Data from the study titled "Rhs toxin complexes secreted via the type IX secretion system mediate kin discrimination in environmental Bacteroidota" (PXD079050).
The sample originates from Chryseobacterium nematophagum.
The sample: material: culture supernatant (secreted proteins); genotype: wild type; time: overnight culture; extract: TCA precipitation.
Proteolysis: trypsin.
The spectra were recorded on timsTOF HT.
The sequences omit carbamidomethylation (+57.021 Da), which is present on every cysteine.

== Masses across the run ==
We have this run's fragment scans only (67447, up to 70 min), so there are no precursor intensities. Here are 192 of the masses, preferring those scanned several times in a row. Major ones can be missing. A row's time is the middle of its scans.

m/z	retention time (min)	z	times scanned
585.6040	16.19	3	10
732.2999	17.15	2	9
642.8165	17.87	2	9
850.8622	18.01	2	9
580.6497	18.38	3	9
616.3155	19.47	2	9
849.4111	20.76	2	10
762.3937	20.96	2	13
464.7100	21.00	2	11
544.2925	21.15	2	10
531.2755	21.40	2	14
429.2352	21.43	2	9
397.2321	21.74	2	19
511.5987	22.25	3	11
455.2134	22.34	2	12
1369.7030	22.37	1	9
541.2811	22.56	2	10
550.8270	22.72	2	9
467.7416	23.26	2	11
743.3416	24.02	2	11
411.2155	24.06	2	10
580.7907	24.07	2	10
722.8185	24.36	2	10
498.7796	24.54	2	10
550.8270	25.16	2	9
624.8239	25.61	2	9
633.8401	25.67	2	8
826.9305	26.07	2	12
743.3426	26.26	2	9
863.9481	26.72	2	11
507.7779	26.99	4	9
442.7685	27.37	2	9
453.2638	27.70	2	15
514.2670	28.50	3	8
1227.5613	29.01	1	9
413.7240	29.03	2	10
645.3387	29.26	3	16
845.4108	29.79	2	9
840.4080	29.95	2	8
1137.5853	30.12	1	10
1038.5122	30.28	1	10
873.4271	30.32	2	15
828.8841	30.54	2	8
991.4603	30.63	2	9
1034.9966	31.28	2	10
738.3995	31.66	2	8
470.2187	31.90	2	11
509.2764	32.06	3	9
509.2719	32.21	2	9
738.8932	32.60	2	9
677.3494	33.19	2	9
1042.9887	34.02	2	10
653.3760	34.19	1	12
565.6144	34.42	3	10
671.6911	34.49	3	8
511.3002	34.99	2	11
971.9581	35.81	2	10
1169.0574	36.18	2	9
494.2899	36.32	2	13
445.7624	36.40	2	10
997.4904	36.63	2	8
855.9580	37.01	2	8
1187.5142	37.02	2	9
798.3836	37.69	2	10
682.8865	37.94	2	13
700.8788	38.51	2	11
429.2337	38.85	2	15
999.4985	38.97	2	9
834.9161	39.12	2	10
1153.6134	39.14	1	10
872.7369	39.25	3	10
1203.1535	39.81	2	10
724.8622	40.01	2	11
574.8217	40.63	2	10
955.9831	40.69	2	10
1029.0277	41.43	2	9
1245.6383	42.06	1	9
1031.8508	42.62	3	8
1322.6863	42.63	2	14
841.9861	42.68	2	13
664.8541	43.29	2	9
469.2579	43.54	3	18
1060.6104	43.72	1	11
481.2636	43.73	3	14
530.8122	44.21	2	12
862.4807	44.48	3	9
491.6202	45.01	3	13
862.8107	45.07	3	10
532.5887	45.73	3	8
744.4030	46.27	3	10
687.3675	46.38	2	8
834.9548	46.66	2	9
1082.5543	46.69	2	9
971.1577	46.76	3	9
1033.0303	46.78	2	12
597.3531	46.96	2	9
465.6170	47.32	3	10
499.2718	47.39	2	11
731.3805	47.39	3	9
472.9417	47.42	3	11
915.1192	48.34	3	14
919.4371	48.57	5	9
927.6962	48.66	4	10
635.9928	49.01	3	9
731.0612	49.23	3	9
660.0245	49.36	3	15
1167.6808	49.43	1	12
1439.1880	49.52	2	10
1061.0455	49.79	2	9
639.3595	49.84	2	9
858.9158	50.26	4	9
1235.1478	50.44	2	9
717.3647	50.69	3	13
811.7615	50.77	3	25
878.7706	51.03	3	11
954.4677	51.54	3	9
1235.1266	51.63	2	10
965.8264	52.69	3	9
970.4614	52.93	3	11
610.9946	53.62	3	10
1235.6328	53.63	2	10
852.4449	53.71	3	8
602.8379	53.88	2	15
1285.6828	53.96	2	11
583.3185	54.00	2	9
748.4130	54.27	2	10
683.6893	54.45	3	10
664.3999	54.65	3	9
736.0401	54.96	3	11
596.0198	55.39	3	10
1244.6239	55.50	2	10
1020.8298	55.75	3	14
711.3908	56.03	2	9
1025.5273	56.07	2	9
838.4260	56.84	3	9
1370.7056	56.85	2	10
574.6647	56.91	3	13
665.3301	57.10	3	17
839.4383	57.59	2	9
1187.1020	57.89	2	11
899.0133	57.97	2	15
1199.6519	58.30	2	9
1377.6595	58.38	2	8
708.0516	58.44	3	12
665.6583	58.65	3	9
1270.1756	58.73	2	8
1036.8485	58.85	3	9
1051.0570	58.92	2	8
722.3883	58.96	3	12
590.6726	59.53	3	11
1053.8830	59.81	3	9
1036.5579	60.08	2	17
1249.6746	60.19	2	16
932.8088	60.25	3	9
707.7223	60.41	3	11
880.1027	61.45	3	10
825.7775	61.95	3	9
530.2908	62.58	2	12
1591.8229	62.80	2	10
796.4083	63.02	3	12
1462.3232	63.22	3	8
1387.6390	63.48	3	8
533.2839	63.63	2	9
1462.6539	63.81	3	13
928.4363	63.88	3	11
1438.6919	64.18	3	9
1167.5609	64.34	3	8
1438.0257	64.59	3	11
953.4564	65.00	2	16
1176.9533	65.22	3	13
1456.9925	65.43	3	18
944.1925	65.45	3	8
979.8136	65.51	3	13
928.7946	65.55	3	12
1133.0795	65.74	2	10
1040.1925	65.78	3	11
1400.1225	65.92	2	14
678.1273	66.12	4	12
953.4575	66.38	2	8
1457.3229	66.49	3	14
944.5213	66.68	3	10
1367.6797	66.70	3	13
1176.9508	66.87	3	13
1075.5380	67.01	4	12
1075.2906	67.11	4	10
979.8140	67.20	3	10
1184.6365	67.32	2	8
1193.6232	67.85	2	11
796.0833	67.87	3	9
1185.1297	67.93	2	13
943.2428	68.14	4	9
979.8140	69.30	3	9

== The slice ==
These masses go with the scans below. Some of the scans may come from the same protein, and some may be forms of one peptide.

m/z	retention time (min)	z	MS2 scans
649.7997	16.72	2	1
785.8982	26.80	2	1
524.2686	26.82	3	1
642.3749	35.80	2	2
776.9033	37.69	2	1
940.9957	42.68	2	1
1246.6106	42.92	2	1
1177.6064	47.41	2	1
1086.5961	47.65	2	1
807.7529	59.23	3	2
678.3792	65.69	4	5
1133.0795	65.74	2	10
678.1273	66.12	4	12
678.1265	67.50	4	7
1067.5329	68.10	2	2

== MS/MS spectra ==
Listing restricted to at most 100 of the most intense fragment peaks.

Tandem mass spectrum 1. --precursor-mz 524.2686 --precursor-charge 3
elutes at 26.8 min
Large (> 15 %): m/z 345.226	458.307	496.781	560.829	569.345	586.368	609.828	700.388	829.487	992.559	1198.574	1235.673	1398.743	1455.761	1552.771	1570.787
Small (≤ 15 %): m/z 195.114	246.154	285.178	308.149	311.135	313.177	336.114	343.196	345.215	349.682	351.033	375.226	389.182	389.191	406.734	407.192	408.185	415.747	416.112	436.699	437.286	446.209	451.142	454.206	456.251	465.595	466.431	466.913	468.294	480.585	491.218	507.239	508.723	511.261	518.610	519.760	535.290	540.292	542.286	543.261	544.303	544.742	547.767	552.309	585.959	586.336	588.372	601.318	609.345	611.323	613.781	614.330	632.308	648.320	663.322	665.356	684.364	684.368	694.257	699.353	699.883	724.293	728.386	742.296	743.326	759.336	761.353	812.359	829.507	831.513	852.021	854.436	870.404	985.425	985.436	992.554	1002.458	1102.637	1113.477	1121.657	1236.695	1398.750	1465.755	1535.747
Call: DGYDKYKDQIVAR (prob. 0.99)
Fragment ions:
ion	m/z
y2	246.154
y5-NH3²⁺	285.178
b3	336.114
y3	345.226
y7-NH3²⁺	406.734
internal YDK	407.192
b4	451.142
y4	458.307
y8²⁺	496.781
internal DKYK	535.290
y9-NH3²⁺	552.309
y9²⁺	560.829
y5-NH3	569.345
y5	586.368
y10-H2O²⁺	609.345
y10-NH3²⁺	609.828
b10²⁺	613.781
b11²⁺	663.322
y6-NH3	684.368
y11²⁺	699.883
b6-H2O	724.293
y12²⁺	728.386
b6	742.296
y7	829.487
b7	870.404
b8	985.425
y8	992.554
y9-H2O	1102.637
b9	1113.477
y10	1235.673
y11	1398.743
y12	1455.761
precursor	1570.787

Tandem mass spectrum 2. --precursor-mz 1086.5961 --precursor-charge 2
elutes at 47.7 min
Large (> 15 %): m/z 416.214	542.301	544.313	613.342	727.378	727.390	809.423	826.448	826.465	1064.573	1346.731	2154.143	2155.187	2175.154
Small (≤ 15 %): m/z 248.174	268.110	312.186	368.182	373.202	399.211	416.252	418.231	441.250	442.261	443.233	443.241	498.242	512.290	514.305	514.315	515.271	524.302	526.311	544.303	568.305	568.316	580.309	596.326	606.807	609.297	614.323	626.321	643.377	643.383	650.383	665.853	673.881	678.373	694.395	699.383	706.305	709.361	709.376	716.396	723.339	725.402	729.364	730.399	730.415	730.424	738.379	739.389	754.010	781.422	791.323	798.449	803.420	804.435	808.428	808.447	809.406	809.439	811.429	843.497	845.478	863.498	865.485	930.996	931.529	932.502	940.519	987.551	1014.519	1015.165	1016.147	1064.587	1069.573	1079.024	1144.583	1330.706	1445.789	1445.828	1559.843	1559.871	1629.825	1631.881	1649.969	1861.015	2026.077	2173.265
Call: TPLMVANVPYGSVLSVKPGDK (prob. 0.99)
Fragment ions:
ion	m/z
b3	312.186
y4	416.214
internal PLMV	441.250
b4	443.233
internal PLMVA	512.290
a5	514.305
b5	542.301
y5	544.313
b6	613.342
y6	643.377
y13²⁺	673.881
a7	699.383
b7-H2O	709.376
b7	727.378
y7	730.415
b8-H2O	808.447
b8-NH3	809.423
b8	826.448
y8-NH3	826.465
y8	843.497
y17²⁺	865.485
y18²⁺	930.996
y19²⁺	987.551
y11-NH3	1069.573
y13	1346.731
y14	1445.789
y15	1559.843
y18	1861.015
b20	2026.077

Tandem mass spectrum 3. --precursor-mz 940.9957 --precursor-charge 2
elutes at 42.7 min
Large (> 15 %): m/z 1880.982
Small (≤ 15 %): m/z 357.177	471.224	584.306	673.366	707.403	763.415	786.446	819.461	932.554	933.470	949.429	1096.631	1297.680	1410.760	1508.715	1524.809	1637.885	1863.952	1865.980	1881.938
Call: ENIIFGM(+15.99)QEISKAKEK (prob. 0.60)
Fragment ions:
ion	m/z
b3	357.177
y14²⁺	819.461
y8	932.554
b8	949.429
y13	1524.809
y14	1637.885
precursor	1880.982

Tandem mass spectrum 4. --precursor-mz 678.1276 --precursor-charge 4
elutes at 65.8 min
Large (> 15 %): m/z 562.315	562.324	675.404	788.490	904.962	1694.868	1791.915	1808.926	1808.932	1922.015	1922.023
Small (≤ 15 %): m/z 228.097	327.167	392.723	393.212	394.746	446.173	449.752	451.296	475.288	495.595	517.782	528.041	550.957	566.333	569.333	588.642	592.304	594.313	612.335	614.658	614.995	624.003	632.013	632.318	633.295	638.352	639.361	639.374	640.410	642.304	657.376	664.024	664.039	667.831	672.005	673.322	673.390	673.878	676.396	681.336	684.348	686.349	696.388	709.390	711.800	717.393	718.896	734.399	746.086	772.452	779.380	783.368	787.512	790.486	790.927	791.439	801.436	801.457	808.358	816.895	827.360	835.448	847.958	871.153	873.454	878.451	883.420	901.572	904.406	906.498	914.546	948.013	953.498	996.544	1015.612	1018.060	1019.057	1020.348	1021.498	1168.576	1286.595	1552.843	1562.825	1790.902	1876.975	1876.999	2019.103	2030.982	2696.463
Call: VKVEAIGEAHIQASFNNIIISLTNK (prob. 0.99)
Fragment ions:
ion	m/z
y7²⁺	394.746
y8²⁺	451.296
y4	475.288
b10²⁺	517.782
y5	562.315
b12²⁺	638.352
b6	640.410
y12-H2O²⁺	673.390
b13²⁺	673.878
y6	675.404
y13-NH3²⁺	709.390
b14²⁺	717.393
y7	788.490
b15²⁺	790.927
b16²⁺	847.958
y8	901.572
b17²⁺	904.962
y9	1015.612
b19²⁺	1018.060
y14	1562.825
b16	1694.868
b17-H2O	1790.902
b17-NH3	1791.915
b17	1808.926
b18	1922.015

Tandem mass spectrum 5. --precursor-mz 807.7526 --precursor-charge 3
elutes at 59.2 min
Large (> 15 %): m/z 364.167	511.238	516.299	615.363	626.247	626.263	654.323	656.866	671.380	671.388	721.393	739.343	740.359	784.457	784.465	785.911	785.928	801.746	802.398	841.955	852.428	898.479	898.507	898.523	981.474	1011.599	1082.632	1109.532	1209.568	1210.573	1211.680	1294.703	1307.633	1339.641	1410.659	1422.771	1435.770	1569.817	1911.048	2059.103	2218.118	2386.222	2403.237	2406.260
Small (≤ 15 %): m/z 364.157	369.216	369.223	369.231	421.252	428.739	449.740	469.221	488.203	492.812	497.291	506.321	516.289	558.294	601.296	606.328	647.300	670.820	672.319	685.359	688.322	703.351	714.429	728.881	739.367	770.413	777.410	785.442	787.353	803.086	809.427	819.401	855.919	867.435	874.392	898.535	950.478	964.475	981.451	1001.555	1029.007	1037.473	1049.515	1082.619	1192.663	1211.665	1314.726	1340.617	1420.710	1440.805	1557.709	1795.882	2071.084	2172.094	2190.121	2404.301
Call: RSVAGSLIGGIAETQELLDFCGK (prob. 0.99)
Fragment ions:
ion	m/z
y3	364.167
b9²⁺	421.252
internal ETQE	488.203
b11-H2O²⁺	497.291
y4	511.238
b6	558.294
y5	626.263
b14²⁺	656.866
b7	671.380
y6	739.343
b8	784.465
precursor-H2O³⁺	801.746
y15²⁺	819.401
b17²⁺	841.955
y7	852.428
y16-NH3²⁺	867.435
b10	898.507
y8	981.474
b11	1011.599
b12	1082.632
y9	1109.532
y10	1210.573
b13	1211.680
b14-H2O	1294.703
y11	1339.641
y12	1410.659
b15-H2O	1422.771
b15	1440.805
b16	1569.817
b19	1911.048
a21	2190.121
b21	2218.118

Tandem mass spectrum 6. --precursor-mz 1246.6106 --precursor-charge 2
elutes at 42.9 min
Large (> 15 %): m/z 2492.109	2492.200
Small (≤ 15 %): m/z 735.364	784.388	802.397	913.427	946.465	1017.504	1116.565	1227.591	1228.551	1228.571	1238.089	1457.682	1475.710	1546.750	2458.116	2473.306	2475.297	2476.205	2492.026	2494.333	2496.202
Call: GTIDSQSIENTVMVAPNPTSGM(+15.99)VK (prob. 0.60)
Fragment ions:
ion	m/z
y7	735.364
b8-H2O	784.388
b8	802.397
b9-H2O	913.427
y9	946.465
y10	1017.504
y11	1116.565
b12-H2O	1227.591
b12-NH3	1228.571
precursor-NH3²⁺	1238.089
b14-H2O	1457.682
b14	1475.710
b15	1546.750
precursor	2492.200

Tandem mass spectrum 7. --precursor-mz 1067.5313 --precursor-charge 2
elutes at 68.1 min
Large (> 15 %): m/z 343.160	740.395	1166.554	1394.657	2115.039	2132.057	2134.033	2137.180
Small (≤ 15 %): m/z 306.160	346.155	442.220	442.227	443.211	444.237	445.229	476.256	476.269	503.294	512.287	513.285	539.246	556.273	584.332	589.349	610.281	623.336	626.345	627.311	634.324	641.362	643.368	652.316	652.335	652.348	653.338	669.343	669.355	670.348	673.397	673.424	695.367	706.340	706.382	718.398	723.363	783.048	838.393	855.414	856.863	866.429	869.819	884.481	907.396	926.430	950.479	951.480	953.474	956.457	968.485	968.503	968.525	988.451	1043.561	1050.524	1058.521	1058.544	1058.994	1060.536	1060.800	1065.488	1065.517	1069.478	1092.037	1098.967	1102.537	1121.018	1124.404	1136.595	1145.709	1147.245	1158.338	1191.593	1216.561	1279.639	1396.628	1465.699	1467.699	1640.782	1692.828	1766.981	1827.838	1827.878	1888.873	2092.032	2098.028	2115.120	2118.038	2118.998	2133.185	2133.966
Call: DINVNLADLTDTMELGIMR (prob. 0.99)
Fragment ions:
ion	m/z
y2	306.160
b3	343.160
b4	442.227
y4	476.269
b5-NH3	539.246
b5	556.273
y5	589.349
a6	641.362
b6-NH3	652.335
b6	669.355
y6	718.398
b7-NH3	723.363
b7	740.395
b8-NH3	838.393
b8	855.414
y8	950.479
b9-NH3	951.480
y17²⁺	953.474
b9	968.503
precursor-H2O²⁺	1058.521
y9	1065.517
y10	1166.554
y11	1279.639
y12	1394.657
y13	1465.699
b15-H2O	1640.782
y15	1692.828

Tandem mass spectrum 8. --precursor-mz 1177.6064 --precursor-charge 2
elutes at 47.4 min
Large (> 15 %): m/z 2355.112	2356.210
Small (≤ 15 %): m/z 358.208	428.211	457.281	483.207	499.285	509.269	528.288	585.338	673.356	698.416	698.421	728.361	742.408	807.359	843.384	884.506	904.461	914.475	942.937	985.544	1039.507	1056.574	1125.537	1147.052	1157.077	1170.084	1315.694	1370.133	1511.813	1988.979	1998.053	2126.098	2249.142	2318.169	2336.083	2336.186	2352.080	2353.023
Call: LDQGLSGGDPVGTTATWIQVPNK (prob. 0.99)
Fragment ions:
ion	m/z
y3	358.208
y4	457.281
b5-H2O	509.269
y5	585.338
y6	698.421
b8	728.361
b9	843.384
y7	884.506
y18²⁺	914.475
y8	985.544
b11	1039.507
y9	1056.574
y12	1315.694
y14	1511.813
y20	1998.053
y21	2126.098

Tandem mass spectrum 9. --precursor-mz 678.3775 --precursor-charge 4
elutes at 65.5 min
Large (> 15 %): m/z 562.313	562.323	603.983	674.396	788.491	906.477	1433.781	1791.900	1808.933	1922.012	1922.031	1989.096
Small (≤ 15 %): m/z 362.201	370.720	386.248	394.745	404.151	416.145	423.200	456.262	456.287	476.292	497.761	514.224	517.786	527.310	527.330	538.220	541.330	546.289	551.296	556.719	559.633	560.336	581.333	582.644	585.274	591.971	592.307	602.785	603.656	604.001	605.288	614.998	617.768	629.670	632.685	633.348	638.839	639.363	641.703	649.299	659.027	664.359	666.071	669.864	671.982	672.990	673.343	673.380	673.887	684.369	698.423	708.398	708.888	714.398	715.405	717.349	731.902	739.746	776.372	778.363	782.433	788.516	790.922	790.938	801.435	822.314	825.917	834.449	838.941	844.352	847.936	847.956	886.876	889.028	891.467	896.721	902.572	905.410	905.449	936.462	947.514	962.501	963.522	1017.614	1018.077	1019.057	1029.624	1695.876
Against scan 4, this peptide measures about 1.00 Da heavier. Recurring here: scan 4's b10²⁺, b13²⁺, b15²⁺, b16²⁺, y5, y7 and y7²⁺. Shifted by that mass, divided by the ion's charge: that scan's b17²⁺ to 905.449.
Call: VKVEAIGEAHIQASFNN(+0.98)IIISLTNK (prob. 0.55); else VKVEAIGEAHIQASFN(+0.98)NIIISLTNK (prob. 0.30); else VKVEAIGEAHIQASFNNIIISLTNK isolated at M+1 (prob. 0.10)
Fragment ions for the leading candidate:
ion	m/z
y3	362.201
y7²⁺	394.745
b4	456.287
b10²⁺	517.786
b5	527.310
y5	562.323
b17³⁺	603.983
y11²⁺	639.363
b13²⁺	673.887
b14-H2O²⁺	708.398
b14-NH3²⁺	708.888
y14²⁺	782.433
y7	788.491
b15²⁺	790.922
b16-H2O²⁺	838.941
b16²⁺	847.956
b17²⁺	905.449
b14	1433.781
b17-H2O	1791.900

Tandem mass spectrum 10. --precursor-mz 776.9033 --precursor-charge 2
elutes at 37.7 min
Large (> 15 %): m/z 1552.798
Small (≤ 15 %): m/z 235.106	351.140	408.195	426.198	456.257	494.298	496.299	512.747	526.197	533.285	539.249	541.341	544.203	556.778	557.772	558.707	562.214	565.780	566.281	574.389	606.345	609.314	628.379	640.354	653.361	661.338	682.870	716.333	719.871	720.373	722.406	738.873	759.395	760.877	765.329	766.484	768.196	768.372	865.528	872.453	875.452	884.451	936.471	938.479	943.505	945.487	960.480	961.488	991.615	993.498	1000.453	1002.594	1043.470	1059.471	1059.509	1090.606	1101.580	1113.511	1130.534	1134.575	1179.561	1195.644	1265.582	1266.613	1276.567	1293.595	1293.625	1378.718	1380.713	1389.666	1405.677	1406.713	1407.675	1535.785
Call: NGTSSDLRIDAYLK (prob. 0.99)
Fragment ions:
ion	m/z
y4	494.298
y8²⁺	496.299
b6-H2O	544.203
b11-H2O²⁺	556.778
b6	562.214
b11²⁺	565.780
b11²⁺ M+1	566.281
y5	609.314
y12-NH3²⁺	682.870
y13²⁺	719.871
y13²⁺ M+1	720.373
y6	722.406
b10	1059.509
b11-NH3	1113.511
b11	1130.534
b12-NH3	1276.567
b12	1293.595
b13-NH3	1389.666
b13	1406.713
precursor	1552.798

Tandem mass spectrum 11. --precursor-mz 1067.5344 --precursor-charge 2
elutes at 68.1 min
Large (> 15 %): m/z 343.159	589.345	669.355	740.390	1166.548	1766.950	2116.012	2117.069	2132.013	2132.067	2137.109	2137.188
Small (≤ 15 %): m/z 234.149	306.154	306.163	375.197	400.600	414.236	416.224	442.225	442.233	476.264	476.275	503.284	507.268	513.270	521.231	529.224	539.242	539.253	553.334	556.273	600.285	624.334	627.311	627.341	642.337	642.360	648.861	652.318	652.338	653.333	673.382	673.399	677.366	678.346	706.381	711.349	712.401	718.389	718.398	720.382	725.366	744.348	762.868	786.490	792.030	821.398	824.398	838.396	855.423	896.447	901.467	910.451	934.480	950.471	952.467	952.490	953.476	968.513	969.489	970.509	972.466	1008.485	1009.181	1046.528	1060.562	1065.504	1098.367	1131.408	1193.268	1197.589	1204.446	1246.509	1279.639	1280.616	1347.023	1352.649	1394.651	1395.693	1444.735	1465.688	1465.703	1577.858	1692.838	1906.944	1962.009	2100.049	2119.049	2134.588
The same precursor as scan 7 and at about the same time. The peaks in common include that scan's y8, y9, y10, y11, y12, y13, y15 and y17²⁺.
Call: DINVNLADLTDTMELGIMR (prob. 0.99)
Fragment ions:
ion	m/z
y2	306.163
b3	343.159
a4	414.236
b4	442.233
y4	476.264
b5-NH3	539.242
b5	556.273
y5	589.345
b6-NH3	652.338
b6	669.355
a7	712.401
y6	718.389
b7	740.390
b8-NH3	838.396
b8	855.423
y16²⁺	896.447
y8	950.471
y17²⁺	953.476
b9	968.513
y9	1065.504
y10	1166.548
y11	1279.639
y12	1394.651
y13	1465.703
y15	1692.838

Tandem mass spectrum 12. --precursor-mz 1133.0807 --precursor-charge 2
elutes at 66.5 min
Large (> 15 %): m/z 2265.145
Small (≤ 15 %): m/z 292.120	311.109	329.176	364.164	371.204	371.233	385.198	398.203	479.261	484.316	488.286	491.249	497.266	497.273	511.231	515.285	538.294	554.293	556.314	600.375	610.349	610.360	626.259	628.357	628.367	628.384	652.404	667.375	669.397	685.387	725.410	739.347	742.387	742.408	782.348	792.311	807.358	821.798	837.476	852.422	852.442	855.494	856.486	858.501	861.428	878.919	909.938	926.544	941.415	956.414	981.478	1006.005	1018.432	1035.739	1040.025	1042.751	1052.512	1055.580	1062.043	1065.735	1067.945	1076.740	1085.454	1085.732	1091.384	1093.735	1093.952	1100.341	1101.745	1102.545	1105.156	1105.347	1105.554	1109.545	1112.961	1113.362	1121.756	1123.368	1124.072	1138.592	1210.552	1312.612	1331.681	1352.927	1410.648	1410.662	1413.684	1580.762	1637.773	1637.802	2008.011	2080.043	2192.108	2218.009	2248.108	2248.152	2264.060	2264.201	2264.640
Compared with scan 5, the neutral mass is about 156.09 Da lighter. Shared peaks include that scan's y3, y4, y5, y6, y7, y8, y9 and y12. Shifted by that mass: scan 5's b7 to 515.285 (b6 here), b8 to 628.367 (b7 here), b10 to 742.408 (b9 here), b11 to 855.494 (b10 here), b12 to 926.544 (b11 here).
Call: SVAGSLIGGIAETQELLDFCGK (prob. 0.99)
Fragment ions:
ion	m/z
y3	364.164
b6-H2O	497.273
y4	511.231
b6	515.285
a7	600.375
b7-H2O	610.360
y5	626.259
b7	628.367
b8-H2O	667.375
b8	685.387
y6	739.347
b9	742.408
b10-H2O	837.476
y7	852.422
b10	855.494
b11	926.544
y8	981.478
y20²⁺	1040.025
b12	1055.580
y9	1109.545
precursor-H2O²⁺	1124.072
b13-H2O	1138.592
y12	1410.662
y14	1580.762
y15	1637.773
y19	2008.011
precursor	2265.145

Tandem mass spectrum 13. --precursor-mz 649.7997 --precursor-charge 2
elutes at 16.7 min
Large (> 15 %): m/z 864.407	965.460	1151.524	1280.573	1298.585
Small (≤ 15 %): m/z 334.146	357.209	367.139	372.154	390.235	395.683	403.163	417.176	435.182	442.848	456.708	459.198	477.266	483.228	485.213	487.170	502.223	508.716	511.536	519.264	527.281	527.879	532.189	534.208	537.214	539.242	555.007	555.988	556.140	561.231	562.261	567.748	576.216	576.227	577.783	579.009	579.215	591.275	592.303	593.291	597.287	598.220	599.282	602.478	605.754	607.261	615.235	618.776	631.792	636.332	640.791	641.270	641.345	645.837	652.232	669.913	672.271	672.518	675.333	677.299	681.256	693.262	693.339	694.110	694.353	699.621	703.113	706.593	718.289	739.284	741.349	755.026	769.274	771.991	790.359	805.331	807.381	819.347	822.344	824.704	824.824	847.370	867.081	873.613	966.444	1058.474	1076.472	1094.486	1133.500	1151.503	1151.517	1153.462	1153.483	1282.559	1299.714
Call: FGETGNTDSKDK (prob. 0.99)
Fragment ions:
ion	m/z
b3	334.146
y3	390.235
y7-NH3²⁺	395.683
b4-H2O	417.176
b4	435.182
y4	477.266
y9²⁺	483.228
y10-NH3²⁺	539.242
b11-H2O²⁺	567.748
y5	592.303
precursor-H2O²⁺	640.791
y6-H2O	675.333
y6	693.339
y7-NH3	790.359
y7	807.381
y8-NH3	847.370
y8	864.407
y9	965.460
y10-H2O	1076.472
y10	1094.486
y11-H2O	1133.500
y11	1151.517
precursor	1298.585

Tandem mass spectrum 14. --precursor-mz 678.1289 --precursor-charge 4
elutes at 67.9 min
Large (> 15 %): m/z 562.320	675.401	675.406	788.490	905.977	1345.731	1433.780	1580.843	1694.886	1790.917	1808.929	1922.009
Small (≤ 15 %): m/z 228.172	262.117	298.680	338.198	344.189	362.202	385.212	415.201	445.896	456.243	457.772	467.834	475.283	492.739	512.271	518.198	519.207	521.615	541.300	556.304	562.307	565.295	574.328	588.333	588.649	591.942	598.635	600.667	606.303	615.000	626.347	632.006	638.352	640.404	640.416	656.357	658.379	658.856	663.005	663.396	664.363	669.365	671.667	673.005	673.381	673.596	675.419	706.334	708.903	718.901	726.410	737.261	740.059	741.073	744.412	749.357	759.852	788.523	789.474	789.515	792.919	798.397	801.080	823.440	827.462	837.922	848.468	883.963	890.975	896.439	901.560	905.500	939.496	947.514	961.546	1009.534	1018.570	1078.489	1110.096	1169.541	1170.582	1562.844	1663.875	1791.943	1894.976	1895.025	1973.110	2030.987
The same precursor as scan 4, but 2 min later. The peaks in common include scan 4's b17, b18, y4, y5, y6, y7, y8 and y14.
Call: VKVEAIGEAHIQASFNNIIISLTNK (prob. 0.99)
Fragment ions:
ion	m/z
b2	228.172
internal FN	262.117
y3-H2O	344.189
y3	362.202
y4	475.283
y5	562.320
b11²⁺	574.328
b12²⁺	638.352
b6	640.404
y6-NH3	658.379
y12-H2O²⁺	673.381
y6	675.406
y13-H2O²⁺	708.903
y7	788.490
b17-NH3²⁺	896.439
y8	901.560
b19-NH3²⁺	1009.534
y12-H2O	1345.731
b14	1433.780
y14	1562.844
b15	1580.843
b16	1694.886
b17-H2O	1790.917
b17	1808.929
b18	1922.009

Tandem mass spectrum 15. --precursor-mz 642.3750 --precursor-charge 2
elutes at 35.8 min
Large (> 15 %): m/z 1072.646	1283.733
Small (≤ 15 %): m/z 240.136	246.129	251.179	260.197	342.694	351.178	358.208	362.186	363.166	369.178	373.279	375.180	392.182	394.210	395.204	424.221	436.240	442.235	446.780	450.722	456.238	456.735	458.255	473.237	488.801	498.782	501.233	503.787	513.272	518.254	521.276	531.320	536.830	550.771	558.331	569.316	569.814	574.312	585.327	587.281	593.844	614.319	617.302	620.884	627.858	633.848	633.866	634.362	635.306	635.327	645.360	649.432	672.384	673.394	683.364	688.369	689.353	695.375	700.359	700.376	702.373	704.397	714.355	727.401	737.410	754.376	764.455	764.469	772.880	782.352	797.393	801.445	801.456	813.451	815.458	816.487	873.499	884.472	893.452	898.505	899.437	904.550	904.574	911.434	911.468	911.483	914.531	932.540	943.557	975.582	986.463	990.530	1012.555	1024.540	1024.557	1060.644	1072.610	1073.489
Call: no confident match

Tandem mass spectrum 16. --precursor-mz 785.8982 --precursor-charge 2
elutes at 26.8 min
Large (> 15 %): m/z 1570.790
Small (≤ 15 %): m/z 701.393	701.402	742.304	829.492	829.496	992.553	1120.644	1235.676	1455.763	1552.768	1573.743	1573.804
The same neutral mass as scan 1, at another charge and at about the same time. The peaks in common include that scan's b6, y7, y8, y10 and y12.
Call: DGYDKYKDQIVAR (prob. 0.90)
Fragment ions:
ion	m/z
y6	701.393
b6	742.304
y7	829.492
y8	992.553
y9	1120.644
y10	1235.676
y12	1455.763
precursor	1570.790

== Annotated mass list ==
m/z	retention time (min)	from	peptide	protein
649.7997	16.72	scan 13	FGETGNTDSKDK	PKD domain-containing protein (A0A3M7LBM7)
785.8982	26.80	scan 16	DGYDKYKDQIVAR	YtxH domain-containing protein (A0A3M7TJH8)
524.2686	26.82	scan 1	DGYDKYKDQIVAR	YtxH domain-containing protein (A0A3M7TJH8)
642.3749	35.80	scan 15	not assigned	-
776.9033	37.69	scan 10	NGTSSDLRIDAYLK	DUF839 domain-containing protein (A0A3M7LEI0)
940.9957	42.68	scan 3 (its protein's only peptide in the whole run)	ENIIFGM(+15.99)QEISKAKEK (uncertain)	murG, if the peptide is right (rests on one peptide)
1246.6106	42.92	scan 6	GTIDSQSIENTVMVAPNPTSGM(+15.99)VK (uncertain)	DUF839 domain-containing protein (A0A3M7LEI0), if the peptide is right
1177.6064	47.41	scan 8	LDQGLSGGDPVGTTATWIQVPNK	DUF839 domain-containing protein (A0A3M7LEI0)
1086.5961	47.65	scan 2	TPLMVANVPYGSVLSVKPGDK	rpoC
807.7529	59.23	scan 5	RSVAGSLIGGIAETQELLDFCGK	NAD(P)-dependent alcohol dehydrogenase (A0A3M7L7U6)
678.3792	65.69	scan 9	VKVEAIGEAHIQASFNN(+0.98)IIISLTNK (modification uncertain)	rpsK
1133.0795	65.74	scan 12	SVAGSLIGGIAETQELLDFCGK	NAD(P)-dependent alcohol dehydrogenase (A0A3M7L7U6)
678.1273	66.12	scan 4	VKVEAIGEAHIQASFNNIIISLTNK	rpsK
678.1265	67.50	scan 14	VKVEAIGEAHIQASFNNIIISLTNK	rpsK
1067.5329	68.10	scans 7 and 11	DINVNLADLTDTMELGIMR	DUF839 domain-containing protein (A0A3M7LEI0)

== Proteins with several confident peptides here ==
- Scans 5 and 12: 2 peptides of NAD(P)-dependent alcohol dehydrogenase (D1632_17115, A0A3M7L7U6). These scans cover residues 291-313 of its 351 residues.
- Scans 7, 8, 10 and 11: 3 peptides of DUF839 domain-containing protein (D1632_10020, A0A3M7LEI0). These scans cover residues 84-102, 168-181 and 412-434 of its 716 residues. Scan 6 may belong here too.